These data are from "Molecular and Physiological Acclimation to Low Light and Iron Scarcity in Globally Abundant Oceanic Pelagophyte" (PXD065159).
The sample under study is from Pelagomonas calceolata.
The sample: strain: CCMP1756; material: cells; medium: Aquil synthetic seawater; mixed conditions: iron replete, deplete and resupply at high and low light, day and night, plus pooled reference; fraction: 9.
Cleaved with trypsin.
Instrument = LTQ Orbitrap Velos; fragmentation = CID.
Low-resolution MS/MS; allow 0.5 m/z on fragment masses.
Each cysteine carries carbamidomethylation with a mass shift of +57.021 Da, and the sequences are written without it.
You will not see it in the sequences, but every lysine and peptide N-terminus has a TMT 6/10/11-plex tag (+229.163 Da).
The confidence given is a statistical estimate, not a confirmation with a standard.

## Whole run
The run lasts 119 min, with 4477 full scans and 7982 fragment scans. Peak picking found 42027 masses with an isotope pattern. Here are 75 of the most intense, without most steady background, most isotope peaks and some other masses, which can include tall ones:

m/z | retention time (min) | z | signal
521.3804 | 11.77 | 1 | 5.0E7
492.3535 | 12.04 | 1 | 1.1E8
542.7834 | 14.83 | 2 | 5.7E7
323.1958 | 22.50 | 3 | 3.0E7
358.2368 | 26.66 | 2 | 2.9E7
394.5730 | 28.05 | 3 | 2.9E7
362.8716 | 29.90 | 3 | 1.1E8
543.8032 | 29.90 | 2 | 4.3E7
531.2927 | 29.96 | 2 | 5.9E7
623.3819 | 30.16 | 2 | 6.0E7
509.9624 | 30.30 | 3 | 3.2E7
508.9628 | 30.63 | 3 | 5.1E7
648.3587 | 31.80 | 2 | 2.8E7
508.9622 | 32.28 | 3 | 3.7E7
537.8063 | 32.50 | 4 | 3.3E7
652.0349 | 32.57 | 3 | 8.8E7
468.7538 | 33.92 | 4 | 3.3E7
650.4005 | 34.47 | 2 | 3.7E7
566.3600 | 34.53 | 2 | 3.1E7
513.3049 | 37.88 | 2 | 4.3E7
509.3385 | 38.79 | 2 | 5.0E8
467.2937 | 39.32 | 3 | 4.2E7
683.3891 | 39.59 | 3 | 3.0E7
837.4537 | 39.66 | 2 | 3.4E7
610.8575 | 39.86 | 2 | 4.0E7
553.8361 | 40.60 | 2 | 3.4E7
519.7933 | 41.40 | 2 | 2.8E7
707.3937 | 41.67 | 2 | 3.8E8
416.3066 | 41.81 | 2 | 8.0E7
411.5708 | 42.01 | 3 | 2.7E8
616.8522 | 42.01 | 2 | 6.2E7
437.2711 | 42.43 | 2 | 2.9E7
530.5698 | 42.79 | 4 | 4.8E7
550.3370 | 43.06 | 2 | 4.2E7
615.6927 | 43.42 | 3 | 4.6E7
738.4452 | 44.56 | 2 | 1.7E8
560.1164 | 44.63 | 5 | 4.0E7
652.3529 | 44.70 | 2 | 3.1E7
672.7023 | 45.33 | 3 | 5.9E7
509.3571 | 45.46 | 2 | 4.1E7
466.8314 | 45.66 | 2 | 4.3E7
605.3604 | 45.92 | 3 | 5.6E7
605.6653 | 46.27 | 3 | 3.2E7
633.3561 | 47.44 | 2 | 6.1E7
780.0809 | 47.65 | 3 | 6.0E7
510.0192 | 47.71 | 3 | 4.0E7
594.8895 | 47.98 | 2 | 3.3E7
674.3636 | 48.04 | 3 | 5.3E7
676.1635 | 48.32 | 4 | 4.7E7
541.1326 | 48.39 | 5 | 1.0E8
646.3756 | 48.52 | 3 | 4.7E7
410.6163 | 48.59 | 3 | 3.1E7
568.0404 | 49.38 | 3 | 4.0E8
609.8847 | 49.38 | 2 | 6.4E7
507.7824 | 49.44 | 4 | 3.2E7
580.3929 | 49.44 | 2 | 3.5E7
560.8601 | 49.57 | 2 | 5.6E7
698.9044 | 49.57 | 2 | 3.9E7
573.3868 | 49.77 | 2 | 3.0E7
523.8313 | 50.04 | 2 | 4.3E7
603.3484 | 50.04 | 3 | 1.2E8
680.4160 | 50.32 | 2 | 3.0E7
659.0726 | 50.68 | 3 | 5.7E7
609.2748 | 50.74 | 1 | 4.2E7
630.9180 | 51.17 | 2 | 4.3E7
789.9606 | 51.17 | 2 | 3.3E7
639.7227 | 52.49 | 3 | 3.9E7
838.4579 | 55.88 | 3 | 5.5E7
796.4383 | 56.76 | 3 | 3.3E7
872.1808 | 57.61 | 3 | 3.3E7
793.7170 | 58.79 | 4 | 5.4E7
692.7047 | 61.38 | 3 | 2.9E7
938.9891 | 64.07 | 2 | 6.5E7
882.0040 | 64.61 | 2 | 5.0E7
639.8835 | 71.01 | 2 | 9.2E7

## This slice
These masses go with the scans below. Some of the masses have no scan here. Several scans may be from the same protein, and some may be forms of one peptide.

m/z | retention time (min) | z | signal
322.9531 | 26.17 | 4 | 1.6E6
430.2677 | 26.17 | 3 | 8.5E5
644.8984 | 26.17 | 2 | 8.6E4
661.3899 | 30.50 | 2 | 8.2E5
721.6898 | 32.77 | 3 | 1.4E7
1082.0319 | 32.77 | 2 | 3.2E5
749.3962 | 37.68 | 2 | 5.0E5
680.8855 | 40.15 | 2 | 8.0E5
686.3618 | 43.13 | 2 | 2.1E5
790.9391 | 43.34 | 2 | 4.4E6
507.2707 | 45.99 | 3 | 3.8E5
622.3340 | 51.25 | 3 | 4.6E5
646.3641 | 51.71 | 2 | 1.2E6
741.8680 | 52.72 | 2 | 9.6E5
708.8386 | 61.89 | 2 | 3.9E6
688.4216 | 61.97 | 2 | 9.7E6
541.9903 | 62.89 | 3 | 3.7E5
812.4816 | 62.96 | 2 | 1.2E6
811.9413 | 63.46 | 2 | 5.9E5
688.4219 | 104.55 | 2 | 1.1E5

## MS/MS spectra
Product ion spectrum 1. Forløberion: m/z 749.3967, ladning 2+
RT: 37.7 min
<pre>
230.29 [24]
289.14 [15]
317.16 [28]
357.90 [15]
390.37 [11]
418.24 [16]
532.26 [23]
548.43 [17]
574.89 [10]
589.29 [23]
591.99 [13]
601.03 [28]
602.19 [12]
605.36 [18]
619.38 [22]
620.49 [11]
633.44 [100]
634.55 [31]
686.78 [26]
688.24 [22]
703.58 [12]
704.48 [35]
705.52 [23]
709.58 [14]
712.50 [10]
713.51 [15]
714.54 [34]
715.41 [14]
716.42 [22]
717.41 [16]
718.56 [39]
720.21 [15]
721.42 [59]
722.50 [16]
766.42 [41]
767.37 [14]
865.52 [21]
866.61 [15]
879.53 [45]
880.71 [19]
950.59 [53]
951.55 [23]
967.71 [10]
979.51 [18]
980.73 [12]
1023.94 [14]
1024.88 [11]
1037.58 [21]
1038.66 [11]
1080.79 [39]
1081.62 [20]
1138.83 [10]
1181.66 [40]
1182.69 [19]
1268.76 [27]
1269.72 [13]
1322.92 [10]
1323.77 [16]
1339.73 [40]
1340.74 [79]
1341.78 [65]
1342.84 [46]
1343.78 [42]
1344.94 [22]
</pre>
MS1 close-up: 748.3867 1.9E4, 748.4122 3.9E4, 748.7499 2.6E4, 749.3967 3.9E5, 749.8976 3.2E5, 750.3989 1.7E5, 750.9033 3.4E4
Leading candidate: STGGTVFASTGAGR [99%]
Source protein: FAD-binding FR-type domain-containing protein (PECAL_2P32400, A0A8J2WXQ4)
Interpreted peaks:
  317.16 b1
  390.37 a2
  418.24 b2
  532.26 b4
  548.43 y6
  605.36 a5
  619.38 y7
  620.49 y7+i
  633.44 b5
  634.55 b5+i
  704.48 a6
  714.54 b6-H2O
  715.41 b6-H2O+i
  766.42 y8
  767.37 y8+i
  865.52 y9
  866.61 y9+i
  879.53 b7
  880.71 b7+i
  950.59 b8
  951.55 b8+i
  1037.58 b9
  1038.66 b9+i
  1080.79 y12
  1081.62 y12+i
  1181.66 y13
  1182.69 y13+i
  1323.77 b13

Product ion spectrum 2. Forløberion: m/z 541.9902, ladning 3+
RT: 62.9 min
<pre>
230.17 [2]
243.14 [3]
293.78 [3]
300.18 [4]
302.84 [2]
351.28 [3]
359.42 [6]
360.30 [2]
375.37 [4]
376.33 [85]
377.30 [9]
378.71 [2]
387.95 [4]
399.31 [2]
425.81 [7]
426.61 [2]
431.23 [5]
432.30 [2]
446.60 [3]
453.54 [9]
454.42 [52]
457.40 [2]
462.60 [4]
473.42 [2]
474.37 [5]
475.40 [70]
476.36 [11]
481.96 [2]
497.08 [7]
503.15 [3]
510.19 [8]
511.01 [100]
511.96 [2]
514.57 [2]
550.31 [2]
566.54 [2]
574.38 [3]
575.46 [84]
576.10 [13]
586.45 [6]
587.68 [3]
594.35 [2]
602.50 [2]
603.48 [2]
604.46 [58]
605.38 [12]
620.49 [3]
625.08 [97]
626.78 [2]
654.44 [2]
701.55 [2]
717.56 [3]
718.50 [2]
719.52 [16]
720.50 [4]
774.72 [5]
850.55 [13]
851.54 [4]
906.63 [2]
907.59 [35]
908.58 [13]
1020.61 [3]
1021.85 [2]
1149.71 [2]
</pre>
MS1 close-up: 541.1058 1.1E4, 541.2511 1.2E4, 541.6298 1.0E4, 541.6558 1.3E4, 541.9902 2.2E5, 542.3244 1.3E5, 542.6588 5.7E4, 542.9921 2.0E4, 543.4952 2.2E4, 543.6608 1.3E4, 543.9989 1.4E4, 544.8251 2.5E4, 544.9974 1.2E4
Leading candidate: AFATVMGIEVK [99%]
Source protein: OsmC-like protein (PCAL00307_LOCUS17919, A0A7S4EB97)
Interpreted peaks:
  351.28 b5-H2O²⁺
  376.33 y1
  377.30 y1+i
  387.95 y5²⁺
  425.81 b6²⁺
  453.54 y6²⁺
  454.42 b7²⁺
  457.40 y2-H2O
  475.40 y2
  476.36 y2+i
  503.15 y7²⁺
  511.01 b8²⁺
  566.54 b9-H2O²⁺
  575.46 b9²⁺
  586.45 y3-H2O
  602.50 b4-H2O
  604.46 y3
  605.38 y3+i
  620.49 b4
  625.08 b10²⁺
  717.56 y4
  719.52 b5
  720.50 b5+i
  850.55 b6
  851.54 b6+i
  907.59 b7
  908.58 b7+i
  1020.61 b8
  1149.71 b9

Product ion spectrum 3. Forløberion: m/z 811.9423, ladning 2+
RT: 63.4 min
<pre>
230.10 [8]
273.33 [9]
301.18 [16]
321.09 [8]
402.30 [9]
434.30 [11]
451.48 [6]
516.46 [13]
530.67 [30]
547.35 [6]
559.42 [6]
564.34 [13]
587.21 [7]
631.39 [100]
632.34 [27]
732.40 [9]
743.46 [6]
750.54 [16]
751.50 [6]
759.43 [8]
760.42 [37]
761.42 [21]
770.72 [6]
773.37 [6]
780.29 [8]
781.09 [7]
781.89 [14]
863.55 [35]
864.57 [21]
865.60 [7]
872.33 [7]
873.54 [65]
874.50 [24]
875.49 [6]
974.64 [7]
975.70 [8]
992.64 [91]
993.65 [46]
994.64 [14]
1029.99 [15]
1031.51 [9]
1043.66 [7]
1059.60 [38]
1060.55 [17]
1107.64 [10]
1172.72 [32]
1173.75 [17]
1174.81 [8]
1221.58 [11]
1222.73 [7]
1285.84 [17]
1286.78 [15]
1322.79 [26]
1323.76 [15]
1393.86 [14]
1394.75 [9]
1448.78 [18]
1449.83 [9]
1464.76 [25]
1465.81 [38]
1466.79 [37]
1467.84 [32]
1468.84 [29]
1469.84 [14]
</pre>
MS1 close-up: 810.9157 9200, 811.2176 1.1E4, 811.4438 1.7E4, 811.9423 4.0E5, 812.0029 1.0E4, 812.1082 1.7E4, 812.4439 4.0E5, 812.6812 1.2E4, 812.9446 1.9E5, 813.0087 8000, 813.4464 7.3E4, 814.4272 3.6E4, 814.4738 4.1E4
Leading candidate: ATNDELWLLYR [99%]
Source protein: SRP9 domain-containing protein (PECAL_4P26990, A0A8J2X033)
Interpreted peaks:
  273.33 a1
  301.18 b1
  402.30 b2
  434.30 y3-NH3
  451.48 y3
  516.46 b3
  547.35 y4-NH3
  564.34 y4
  631.39 b4
  632.34 b4+i
  732.40 a5 or y5-H2O
  743.46 b5-NH3
  750.54 y5
  751.50 y5+i
  760.42 b5
  761.42 b5+i
  863.55 y6
  864.57 y6+i
  873.54 b6
  874.50 b6+i
  974.64 y7-H2O
  975.70 y7-NH3
  992.64 y7
  993.65 y7+i
  1059.60 b7
  1060.55 b7+i
  1107.64 y8
  1172.72 b8
  1173.75 b8+i
  1221.58 y9
  1222.73 y9+i
  1285.84 b9
  1286.78 b9+i
  1322.79 y10
  1323.76 y10+i
  1448.78 b10
  1449.83 b10+i

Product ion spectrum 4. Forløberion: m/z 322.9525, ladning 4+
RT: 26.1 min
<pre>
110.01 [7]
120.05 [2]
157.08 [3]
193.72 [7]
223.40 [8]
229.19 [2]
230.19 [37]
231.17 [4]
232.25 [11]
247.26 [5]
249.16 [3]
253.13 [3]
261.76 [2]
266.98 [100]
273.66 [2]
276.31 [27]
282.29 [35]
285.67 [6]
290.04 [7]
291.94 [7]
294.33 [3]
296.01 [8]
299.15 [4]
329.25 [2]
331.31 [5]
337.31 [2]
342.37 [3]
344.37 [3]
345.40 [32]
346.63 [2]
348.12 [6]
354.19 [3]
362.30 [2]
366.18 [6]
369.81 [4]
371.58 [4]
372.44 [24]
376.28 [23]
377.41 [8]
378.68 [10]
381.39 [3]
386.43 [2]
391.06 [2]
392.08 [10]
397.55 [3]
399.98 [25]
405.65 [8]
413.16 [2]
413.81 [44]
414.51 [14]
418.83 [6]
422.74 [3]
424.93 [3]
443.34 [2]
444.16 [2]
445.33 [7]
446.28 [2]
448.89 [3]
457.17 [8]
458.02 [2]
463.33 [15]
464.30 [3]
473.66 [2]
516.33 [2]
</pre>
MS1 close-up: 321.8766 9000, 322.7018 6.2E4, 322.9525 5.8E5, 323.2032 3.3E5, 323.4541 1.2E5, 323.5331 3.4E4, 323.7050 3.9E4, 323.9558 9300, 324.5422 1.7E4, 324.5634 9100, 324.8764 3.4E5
Leading candidate: RFVGHSK [85%]; another sequence or form [15%]
Source protein: Guanine nucleotide-binding protein subunit beta-like protein (PECAL_4P25320, A0A8J2X520)
Interpreted peaks:
  110.01 imm. H
  232.25 y2²⁺
  266.98 b2²⁺
  276.31 b5³⁺
  345.40 b4²⁺
  376.28 y1
  377.41 y1+i
  378.68 y5²⁺
  413.81 b5²⁺
  463.33 y2
  464.30 y2+i

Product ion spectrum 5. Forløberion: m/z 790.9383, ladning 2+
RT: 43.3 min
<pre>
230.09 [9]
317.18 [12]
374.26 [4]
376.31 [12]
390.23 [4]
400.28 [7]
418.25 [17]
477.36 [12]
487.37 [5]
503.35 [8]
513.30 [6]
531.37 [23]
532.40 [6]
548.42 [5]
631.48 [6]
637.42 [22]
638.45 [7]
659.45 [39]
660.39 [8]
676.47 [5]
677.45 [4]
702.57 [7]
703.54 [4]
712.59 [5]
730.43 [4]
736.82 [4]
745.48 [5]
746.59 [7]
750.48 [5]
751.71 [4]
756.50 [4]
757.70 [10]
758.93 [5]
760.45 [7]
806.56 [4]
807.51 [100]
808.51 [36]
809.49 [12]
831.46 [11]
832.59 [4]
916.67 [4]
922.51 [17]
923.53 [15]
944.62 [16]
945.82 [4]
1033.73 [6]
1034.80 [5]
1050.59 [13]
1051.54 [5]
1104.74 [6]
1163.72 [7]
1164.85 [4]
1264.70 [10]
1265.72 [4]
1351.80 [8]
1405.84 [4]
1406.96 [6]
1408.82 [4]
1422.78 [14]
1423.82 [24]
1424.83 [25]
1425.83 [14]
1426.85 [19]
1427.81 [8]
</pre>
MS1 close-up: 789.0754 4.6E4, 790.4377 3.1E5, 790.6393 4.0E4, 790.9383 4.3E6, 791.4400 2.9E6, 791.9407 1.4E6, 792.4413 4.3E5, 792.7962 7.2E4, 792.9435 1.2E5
Leading candidate: STLQDGLCTK [99%]
Source protein: OsmC-like protein (PCAL00307_LOCUS17919, A0A7S4EB97)
Interpreted peaks:
  317.18 b1
  376.31 y1
  390.23 a2
  400.28 b2-H2O
  418.25 b2
  477.36 y2
  503.35 a3
  513.30 b3-H2O
  531.37 b3
  532.40 b3+i
  631.48 a4
  637.42 y3
  638.45 y3+i
  659.45 b4
  660.39 b4+i
  750.48 y4
  756.50 b5-H2O
  807.51 y5
  808.51 y5+i
  831.46 b6
  832.59 b6+i
  922.51 y6
  944.62 b7
  945.82 b7+i
  1050.59 y7
  1051.54 y7+i
  1163.72 y8
  1164.85 y8+i
  1264.70 y9
  1265.72 y9+i

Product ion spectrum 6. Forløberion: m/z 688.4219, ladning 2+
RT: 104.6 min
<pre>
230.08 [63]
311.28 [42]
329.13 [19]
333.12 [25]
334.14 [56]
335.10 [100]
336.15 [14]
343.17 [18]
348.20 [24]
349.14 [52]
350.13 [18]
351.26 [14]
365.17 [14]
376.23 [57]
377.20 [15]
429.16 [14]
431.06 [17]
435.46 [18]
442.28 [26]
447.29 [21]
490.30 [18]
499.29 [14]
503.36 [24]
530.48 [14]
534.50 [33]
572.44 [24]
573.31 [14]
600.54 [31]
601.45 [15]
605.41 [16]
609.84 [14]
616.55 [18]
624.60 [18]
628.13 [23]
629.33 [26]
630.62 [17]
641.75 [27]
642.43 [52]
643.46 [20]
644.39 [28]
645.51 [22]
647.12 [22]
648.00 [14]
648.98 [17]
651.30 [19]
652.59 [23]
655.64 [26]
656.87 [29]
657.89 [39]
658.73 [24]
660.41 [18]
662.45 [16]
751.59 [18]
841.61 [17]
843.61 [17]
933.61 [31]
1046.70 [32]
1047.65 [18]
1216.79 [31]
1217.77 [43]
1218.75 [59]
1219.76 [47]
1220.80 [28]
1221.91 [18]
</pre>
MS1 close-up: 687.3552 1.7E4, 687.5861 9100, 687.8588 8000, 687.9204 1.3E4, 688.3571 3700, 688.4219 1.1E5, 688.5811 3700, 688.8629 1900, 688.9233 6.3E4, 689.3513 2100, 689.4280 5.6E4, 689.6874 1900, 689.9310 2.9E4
Leading candidate: LWELATGK [65%]; another sequence or form [35%]
Source protein: Guanine nucleotide-binding protein subunit beta-like protein (PECAL_4P25320, A0A8J2X520), if the peptide is right
Interpreted peaks:
  343.17 b1
  376.23 y1
  377.20 y1+i
  534.50 y3
  605.41 y4

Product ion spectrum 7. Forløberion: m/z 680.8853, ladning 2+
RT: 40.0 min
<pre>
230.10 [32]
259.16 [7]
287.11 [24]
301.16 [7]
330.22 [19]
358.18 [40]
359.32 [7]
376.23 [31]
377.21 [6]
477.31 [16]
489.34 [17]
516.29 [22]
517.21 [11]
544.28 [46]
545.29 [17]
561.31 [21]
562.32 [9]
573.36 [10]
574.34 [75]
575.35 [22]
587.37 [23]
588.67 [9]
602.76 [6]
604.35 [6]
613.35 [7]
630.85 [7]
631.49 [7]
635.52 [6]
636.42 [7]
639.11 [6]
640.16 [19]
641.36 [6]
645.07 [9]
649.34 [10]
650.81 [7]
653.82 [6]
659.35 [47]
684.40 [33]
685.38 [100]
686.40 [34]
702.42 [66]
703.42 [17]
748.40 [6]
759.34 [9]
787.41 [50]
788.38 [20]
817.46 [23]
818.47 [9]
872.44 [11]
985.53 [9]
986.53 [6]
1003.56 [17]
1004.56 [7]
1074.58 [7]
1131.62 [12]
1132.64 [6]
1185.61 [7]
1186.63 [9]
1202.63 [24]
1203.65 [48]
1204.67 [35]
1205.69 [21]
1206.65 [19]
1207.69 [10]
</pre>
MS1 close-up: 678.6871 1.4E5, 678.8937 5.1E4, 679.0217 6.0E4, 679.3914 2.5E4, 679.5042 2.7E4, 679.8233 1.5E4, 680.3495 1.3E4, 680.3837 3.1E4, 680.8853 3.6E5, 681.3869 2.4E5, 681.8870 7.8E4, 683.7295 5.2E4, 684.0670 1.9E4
Leading candidate: GAWDQPTK [99%]
Source protein: Eukaryotic translation initiation factor 3 subunit C (PCAL00307_LOCUS4347, A0A7S4E4E4)
Interpreted peaks:
  259.16 a1
  287.11 b1
  330.22 a2
  358.18 b2
  376.23 y1
  377.21 y1+i
  477.31 y2
  516.29 a3
  544.28 b3
  545.29 b3+i
  574.34 y3
  575.35 y3+i
  659.35 b4
  685.38 y4-NH3
  686.40 y4-NH3+i
  702.42 y4
  703.42 y4+i
  759.34 a5
  787.41 b5
  788.38 b5+i
  817.46 y5
  818.47 y5+i
  985.53 b7 or y6-H2O
  1003.56 y6
  1004.56 y6+i
  1074.58 y7

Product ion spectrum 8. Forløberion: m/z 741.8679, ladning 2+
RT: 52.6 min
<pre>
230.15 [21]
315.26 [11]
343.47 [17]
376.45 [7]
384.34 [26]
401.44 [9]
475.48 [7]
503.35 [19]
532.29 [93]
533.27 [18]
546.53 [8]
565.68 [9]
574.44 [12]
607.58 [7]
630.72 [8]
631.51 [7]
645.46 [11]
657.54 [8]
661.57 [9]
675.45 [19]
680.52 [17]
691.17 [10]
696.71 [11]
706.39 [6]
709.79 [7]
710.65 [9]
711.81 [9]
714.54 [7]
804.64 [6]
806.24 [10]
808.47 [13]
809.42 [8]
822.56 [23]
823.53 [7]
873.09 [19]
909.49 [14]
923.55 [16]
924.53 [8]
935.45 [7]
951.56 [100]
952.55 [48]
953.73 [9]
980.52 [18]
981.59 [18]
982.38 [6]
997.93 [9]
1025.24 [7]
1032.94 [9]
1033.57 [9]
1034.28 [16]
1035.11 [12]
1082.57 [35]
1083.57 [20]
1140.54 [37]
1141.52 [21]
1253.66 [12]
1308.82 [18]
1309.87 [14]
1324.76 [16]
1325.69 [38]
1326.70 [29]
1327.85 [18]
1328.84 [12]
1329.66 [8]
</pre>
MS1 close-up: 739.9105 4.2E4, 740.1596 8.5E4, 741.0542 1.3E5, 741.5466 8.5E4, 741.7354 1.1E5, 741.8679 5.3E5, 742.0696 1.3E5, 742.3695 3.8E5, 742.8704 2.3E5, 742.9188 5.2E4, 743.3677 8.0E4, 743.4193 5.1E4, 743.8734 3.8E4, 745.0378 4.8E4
Leading candidate: LCATFEMPER [99%]
Source protein: Eukaryotic translation initiation factor 3 subunit C (PCAL00307_LOCUS4347, A0A7S4E4E4)
Interpreted peaks:
  315.26 a1
  384.34 y3-NH3
  475.48 a2
  503.35 b2
  532.29 y4
  533.27 y4+i
  546.53 a3
  574.44 b3
  675.45 b4
  804.64 b5-H2O
  808.47 y6
  809.42 y6+i
  822.56 b5
  823.53 b5+i
  909.49 y7
  923.55 a6
  951.56 b6
  952.55 b6+i
  980.52 y8
  1082.57 b7
  1083.57 b7+i
  1140.54 y9
  1141.52 y9+i
  1308.82 b9
  1309.87 b9+i

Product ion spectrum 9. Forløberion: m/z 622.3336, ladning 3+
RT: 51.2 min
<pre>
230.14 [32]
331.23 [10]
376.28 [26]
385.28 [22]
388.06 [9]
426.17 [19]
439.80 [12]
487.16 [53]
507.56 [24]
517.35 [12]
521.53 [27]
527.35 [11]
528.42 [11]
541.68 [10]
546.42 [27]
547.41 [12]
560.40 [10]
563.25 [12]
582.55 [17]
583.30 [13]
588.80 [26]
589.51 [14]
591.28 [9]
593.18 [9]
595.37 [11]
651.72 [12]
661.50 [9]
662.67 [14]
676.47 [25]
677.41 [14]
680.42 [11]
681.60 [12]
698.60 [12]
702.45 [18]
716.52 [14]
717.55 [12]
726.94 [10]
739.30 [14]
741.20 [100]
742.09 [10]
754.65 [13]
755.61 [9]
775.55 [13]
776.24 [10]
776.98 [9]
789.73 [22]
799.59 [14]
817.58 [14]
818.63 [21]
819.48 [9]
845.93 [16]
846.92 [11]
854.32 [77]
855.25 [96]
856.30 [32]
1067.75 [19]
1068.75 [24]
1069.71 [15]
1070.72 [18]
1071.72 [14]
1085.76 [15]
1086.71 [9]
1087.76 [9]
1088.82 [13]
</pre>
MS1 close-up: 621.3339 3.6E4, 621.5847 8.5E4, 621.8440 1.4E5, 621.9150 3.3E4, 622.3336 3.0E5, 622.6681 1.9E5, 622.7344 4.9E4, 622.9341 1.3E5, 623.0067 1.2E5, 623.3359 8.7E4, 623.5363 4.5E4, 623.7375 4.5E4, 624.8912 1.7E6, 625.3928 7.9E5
Leading candidate: KMCYYFEPIR [90%]
Source protein: Mesencephalic astrocyte-derived neurotrophic factor homolog (PCAL00307_LOCUS3652, A0A7S3ZMQ0)
Interpreted peaks:
  331.23 y5²⁺
  385.28 y3
  439.80 b3²⁺
  521.53 b4²⁺
  661.50 y5
  676.47 b6²⁺
  741.20 b7²⁺
  789.73 b8²⁺
  845.93 b9²⁺

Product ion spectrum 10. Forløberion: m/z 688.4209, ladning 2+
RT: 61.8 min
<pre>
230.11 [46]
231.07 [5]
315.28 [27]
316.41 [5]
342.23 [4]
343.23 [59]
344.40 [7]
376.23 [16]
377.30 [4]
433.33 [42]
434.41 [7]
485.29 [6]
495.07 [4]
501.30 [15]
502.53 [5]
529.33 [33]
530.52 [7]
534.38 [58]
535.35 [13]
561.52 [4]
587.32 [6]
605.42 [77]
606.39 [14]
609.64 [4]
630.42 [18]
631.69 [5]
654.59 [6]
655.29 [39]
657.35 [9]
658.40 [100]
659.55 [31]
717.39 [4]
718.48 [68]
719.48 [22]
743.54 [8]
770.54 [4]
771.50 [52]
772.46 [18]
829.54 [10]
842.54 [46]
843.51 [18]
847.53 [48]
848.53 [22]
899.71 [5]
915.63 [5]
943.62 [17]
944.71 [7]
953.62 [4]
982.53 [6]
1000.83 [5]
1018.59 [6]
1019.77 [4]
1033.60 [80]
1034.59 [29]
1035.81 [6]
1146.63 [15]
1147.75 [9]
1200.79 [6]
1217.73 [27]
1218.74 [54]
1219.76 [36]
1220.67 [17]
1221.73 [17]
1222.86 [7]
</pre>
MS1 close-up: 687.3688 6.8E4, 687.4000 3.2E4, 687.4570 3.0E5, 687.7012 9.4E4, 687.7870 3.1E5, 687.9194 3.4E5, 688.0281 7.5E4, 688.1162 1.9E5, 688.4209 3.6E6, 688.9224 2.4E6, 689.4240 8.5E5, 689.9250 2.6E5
Leading candidate: LWELATGK [99%]
Source protein: Guanine nucleotide-binding protein subunit beta-like protein (PECAL_4P25320, A0A8J2X520)
Interpreted peaks:
  315.28 a1
  343.23 b1
  376.23 y1
  377.30 y1+i
  433.33 y2
  434.41 y2+i
  501.30 a2
  529.33 b2
  530.52 b2+i
  534.38 y3
  535.35 y3+i
  587.32 y4-H2O
  605.42 y4
  606.39 y4+i
  630.42 a3
  658.40 b3
  659.55 b3+i
  718.48 y5
  719.48 y5+i
  771.50 b4
  772.46 b4+i
  829.54 y6-H2O
  842.54 b5
  843.51 b5+i
  847.53 y6
  848.53 y6+i
  915.63 a6
  943.62 b6
  944.71 b6+i
  982.53 b7-H2O
  1033.60 y7
  1034.59 y7+i

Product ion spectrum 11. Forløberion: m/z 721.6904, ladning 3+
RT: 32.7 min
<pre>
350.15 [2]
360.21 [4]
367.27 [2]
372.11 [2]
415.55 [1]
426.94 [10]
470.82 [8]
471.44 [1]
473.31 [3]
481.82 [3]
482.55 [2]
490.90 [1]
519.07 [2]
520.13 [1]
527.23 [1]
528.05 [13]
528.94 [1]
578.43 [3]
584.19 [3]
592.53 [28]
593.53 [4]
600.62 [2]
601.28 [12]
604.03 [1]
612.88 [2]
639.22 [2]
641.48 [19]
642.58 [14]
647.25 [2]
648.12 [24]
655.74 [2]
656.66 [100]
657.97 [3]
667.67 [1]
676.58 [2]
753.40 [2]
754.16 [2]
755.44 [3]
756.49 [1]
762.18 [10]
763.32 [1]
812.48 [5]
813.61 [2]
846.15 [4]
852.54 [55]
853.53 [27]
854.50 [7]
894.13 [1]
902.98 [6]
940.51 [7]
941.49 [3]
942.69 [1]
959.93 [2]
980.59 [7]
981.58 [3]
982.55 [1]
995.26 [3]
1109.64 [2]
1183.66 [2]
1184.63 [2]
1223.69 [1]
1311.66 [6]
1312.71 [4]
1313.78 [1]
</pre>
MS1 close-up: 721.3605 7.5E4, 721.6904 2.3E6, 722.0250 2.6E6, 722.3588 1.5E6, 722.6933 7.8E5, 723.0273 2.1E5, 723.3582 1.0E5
Leading candidate: HCGDLQNEQPNPALNAR [99%]
Source protein: Mesencephalic astrocyte-derived neurotrophic factor homolog (PCAL00307_LOCUS3652, A0A7S3ZMQ0)
Interpreted peaks:
  360.21 y3
  367.27 b1
  426.94 y8²⁺
  470.82 b6²⁺
  473.31 y4
  528.05 b7²⁺
  584.19 b3
  592.53 b8²⁺
  641.48 y6
  648.12 b9-NH3²⁺
  656.66 b9²⁺
  755.44 y7
  756.49 y7+i
  762.18 b11²⁺
  812.48 b5
  813.61 b5+i
  846.15 b13²⁺
  852.54 y8
  853.53 y8+i
  940.51 b6
  941.49 b6+i
  980.59 y9
  981.58 y9+i
  995.26 b16²⁺
  1109.64 y10
  1183.66 b8
  1184.63 b8+i
  1223.69 y11
  1311.66 b9
  1312.71 b9+i

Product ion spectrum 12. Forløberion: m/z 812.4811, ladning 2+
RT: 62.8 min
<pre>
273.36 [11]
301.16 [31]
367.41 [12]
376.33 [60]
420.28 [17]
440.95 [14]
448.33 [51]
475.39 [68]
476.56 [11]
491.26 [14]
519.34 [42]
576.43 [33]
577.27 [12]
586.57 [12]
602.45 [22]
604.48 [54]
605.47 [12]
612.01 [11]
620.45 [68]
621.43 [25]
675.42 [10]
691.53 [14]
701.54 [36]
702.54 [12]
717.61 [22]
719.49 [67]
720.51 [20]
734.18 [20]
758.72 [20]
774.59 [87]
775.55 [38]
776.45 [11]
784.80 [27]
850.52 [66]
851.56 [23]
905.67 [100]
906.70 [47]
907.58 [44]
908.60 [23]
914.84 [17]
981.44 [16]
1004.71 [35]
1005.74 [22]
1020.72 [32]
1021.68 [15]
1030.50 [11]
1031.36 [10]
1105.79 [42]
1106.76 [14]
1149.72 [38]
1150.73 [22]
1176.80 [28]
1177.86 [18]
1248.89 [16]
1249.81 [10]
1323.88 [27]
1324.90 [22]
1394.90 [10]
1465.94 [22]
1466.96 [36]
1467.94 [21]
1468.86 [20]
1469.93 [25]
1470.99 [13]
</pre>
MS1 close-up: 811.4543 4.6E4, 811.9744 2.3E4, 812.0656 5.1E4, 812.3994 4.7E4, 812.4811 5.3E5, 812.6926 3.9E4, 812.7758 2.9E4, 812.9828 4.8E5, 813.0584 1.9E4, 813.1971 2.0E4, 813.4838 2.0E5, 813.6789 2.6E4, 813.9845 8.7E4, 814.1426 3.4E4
The same neutral mass as scan 2, at another charge and at about the same time. Recurring here: scan 2's b5, b6, b8, b9, y1, y2, y3 and y4.
Leading candidate: AFATVMGIEVK [99%]
Source protein: OsmC-like protein (PCAL00307_LOCUS17919, A0A7S4EB97)
Interpreted peaks:
  273.36 a1
  301.16 b1
  376.33 y1
  420.28 a2
  448.33 b2
  475.39 y2
  476.56 y2+i
  491.26 a3
  519.34 b3
  602.45 b4-H2O
  604.48 y3
  605.47 y3+i
  620.45 b4
  621.43 b4+i
  691.53 a5
  701.54 b5-H2O
  702.54 b5-H2O+i
  717.61 y4
  719.49 b5
  720.51 b5+i
  774.59 y5
  775.55 y5+i
  850.52 b6
  851.56 b6+i
  905.67 y6
  906.70 y6+i
  1004.71 y7
  1005.74 y7+i
  1020.72 b8
  1021.68 b8+i
  1105.79 y8
  1106.76 y8+i
  1149.72 b9
  1150.73 b9+i
  1176.80 y9
  1177.86 y9+i
  1248.89 b10
  1249.81 b10+i
  1323.88 y10
  1324.90 y10+i

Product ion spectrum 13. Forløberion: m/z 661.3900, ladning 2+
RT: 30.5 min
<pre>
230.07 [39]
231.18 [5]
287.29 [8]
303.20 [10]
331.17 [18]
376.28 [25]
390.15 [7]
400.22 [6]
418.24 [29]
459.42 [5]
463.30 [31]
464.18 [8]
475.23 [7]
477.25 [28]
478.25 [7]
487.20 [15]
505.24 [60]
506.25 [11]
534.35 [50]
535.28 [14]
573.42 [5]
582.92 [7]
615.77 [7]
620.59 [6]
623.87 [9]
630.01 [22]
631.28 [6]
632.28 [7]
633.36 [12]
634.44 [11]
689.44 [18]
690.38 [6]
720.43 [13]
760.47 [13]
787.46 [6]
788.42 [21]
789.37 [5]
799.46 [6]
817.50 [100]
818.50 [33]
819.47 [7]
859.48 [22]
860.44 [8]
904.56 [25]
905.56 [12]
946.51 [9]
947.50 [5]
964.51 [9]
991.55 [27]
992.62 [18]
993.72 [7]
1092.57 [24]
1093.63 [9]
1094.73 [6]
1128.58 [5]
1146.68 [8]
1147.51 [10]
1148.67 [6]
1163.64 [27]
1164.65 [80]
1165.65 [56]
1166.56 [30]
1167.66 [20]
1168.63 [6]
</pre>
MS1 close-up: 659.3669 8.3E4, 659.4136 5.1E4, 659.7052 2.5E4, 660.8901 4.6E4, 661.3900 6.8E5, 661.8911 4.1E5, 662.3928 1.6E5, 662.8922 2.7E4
Leading candidate: TSSPSVASK [99%]
Source protein: EF-hand domain-containing protein (PECAL_3P08350, A0A8J2SNT5)
Interpreted peaks:
  303.20 a1
  331.17 b1
  376.28 y1
  390.15 a2
  400.22 b2-H2O
  418.24 b2
  463.30 y2
  464.18 y2+i
  477.25 a3
  487.20 b3-H2O
  505.24 b3
  506.25 b3+i
  534.35 y3
  535.28 y3+i
  633.36 y4
  689.44 b5
  690.38 b5+i
  720.43 y5
  760.47 a6
  788.42 b6
  789.37 b6+i
  799.46 y6-H2O
  817.50 y6
  818.50 y6+i
  859.48 b7
  860.44 b7+i
  904.56 y7
  905.56 y7+i
  946.51 b8
  947.50 b8+i
  991.55 y8
  992.62 y8+i

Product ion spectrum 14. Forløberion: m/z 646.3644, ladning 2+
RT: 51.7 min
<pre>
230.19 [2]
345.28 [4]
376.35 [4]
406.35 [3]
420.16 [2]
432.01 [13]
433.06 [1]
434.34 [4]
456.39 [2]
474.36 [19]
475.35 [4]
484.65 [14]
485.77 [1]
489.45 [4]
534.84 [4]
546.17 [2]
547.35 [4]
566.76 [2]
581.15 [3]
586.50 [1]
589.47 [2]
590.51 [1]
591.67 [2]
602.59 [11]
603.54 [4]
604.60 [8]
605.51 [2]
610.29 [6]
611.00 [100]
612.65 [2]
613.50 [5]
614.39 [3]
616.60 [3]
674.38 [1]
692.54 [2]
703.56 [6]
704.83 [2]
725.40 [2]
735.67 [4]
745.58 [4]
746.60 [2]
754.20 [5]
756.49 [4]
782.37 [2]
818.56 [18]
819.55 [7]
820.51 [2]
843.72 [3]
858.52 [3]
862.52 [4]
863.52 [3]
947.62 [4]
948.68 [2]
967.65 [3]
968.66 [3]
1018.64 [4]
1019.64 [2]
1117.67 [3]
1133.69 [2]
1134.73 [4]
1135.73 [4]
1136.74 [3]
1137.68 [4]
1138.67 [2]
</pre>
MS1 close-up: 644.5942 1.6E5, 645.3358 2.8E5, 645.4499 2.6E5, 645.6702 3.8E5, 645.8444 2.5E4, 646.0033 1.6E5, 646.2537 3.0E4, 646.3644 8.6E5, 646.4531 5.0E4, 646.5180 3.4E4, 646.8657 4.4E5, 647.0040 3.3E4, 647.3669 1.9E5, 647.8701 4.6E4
Leading candidate: GFLGVDEAVR [99%]
Source protein: OsmC-like protein (PCAL00307_LOCUS17919, A0A7S4EB97)
Interpreted peaks:
  345.28 y3
  406.35 a2
  434.34 b2
  474.36 y4
  475.35 y4+i
  547.35 b3
  589.47 y5
  604.60 b4
  605.51 b4+i
  703.56 b5
  745.58 y7
  746.60 y7+i
  818.56 b6
  819.55 b6+i
  858.52 y8
  947.62 b7
  948.68 b7+i
  1018.64 b8
  1019.64 b8+i
  1117.67 b9

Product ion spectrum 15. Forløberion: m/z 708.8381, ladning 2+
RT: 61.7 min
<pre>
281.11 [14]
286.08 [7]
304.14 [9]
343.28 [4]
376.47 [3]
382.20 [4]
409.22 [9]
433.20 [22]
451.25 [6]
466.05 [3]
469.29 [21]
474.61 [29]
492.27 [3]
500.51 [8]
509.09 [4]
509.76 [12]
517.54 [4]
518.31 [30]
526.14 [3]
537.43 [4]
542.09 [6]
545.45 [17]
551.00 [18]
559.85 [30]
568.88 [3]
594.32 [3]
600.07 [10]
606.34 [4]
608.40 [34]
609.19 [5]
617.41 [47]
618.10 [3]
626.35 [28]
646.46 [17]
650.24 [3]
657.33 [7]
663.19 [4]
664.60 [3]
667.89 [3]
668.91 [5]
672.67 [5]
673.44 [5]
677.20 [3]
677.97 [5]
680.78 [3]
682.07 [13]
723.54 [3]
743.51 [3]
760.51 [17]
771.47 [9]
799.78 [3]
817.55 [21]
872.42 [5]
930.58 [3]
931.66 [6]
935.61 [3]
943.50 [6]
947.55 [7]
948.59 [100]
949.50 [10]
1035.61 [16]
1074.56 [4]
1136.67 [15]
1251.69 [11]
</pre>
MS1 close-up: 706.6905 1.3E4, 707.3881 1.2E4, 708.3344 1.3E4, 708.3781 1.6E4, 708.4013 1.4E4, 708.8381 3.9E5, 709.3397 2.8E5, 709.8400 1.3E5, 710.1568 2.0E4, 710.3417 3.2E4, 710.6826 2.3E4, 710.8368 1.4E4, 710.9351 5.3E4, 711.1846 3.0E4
Leading candidate: IMATNGMSTDF [99%]
Source protein: Mesencephalic astrocyte-derived neurotrophic factor homolog (PCAL00307_LOCUS3652, A0A7S3ZMQ0)
Interpreted peaks:
  281.11 y2
  343.28 b1
  382.20 y3
  451.25 y4-H2O
  469.29 y4
  517.54 a3
  545.45 b3
  646.46 b4
  657.33 y6
  743.51 b5-NH3
  760.51 b5
  771.47 y7
  817.55 b6
  872.42 y8
  930.58 b7-H2O
  931.66 b7-NH3
  943.50 y9
  948.59 b7
  949.50 b7+i
  1035.61 b8
  1074.56 y10
  1136.67 b9
  1251.69 b10

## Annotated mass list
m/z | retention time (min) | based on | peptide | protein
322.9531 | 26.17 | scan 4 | RFVGHSK | Guanine nucleotide-binding protein subunit beta-like protein (A0A8J2X520)
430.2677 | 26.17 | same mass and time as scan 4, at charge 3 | RFVGHSK | Guanine nucleotide-binding protein subunit beta-like protein (A0A8J2X520)
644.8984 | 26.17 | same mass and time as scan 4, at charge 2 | RFVGHSK | Guanine nucleotide-binding protein subunit beta-like protein (A0A8J2X520)
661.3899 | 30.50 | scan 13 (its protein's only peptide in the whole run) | TSSPSVASK | EF-hand domain-containing protein (A0A8J2SNT5) (rests on one peptide)
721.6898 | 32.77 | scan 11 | HCGDLQNEQPNPALNAR | Mesencephalic astrocyte-derived neurotrophic factor homolog (A0A7S3ZMQ0)
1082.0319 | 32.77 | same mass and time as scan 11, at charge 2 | HCGDLQNEQPNPALNAR | Mesencephalic astrocyte-derived neurotrophic factor homolog (A0A7S3ZMQ0)
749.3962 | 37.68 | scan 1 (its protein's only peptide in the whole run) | STGGTVFASTGAGR | FAD-binding FR-type domain-containing protein (A0A8J2WXQ4) (rests on one peptide)
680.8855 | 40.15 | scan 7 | GAWDQPTK | Eukaryotic translation initiation factor 3 subunit C (A0A7S4E4E4)
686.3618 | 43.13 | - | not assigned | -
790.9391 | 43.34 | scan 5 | STLQDGLCTK | OsmC-like protein (A0A7S4EB97)
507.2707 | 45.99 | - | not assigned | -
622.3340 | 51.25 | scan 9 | KMCYYFEPIR | Mesencephalic astrocyte-derived neurotrophic factor homolog (A0A7S3ZMQ0)
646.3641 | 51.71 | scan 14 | GFLGVDEAVR | OsmC-like protein (A0A7S4EB97)
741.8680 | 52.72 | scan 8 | LCATFEMPER | Eukaryotic translation initiation factor 3 subunit C (A0A7S4E4E4)
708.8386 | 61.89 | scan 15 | IMATNGMSTDF | Mesencephalic astrocyte-derived neurotrophic factor homolog (A0A7S3ZMQ0)
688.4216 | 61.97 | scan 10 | LWELATGK | Guanine nucleotide-binding protein subunit beta-like protein (A0A8J2X520)
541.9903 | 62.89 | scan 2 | AFATVMGIEVK | OsmC-like protein (A0A7S4EB97)
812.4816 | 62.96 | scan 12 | AFATVMGIEVK | OsmC-like protein (A0A7S4EB97)
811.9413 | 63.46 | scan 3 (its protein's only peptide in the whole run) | ATNDELWLLYR | SRP9 domain-containing protein (A0A8J2X033) (rests on one peptide)
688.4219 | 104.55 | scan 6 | LWELATGK (uncertain) | Guanine nucleotide-binding protein subunit beta-like protein (A0A8J2X520), if the peptide is right

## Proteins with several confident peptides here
- Scans 2, 5, 12 and 14: 3 peptides of OsmC-like protein (PCAL00307_LOCUS17919, A0A7S4EB97). These scans cover residues 53-62, 110-120 and 315-324 of its 375 residues.
- Scans 4 and 10: 2 peptides of Guanine nucleotide-binding protein subunit beta-like protein (PECAL_4P25320, A0A8J2X520). These scans cover residues 92-99 and 103-109 of its 317 residues. Scan 6 may belong here too.
- Scans 7 and 8: 2 peptides of Eukaryotic translation initiation factor 3 subunit C (PCAL00307_LOCUS4347, A0A7S4E4E4). These scans cover residues 837-846 and 863-870 of its 989 residues.
- Scans 9, 11 and 15: 3 peptides of Mesencephalic astrocyte-derived neurotrophic factor homolog (PCAL00307_LOCUS3652, A0A7S3ZMQ0). These scans cover residues 190-206, 209-218 and 299-309 of its 309 residues.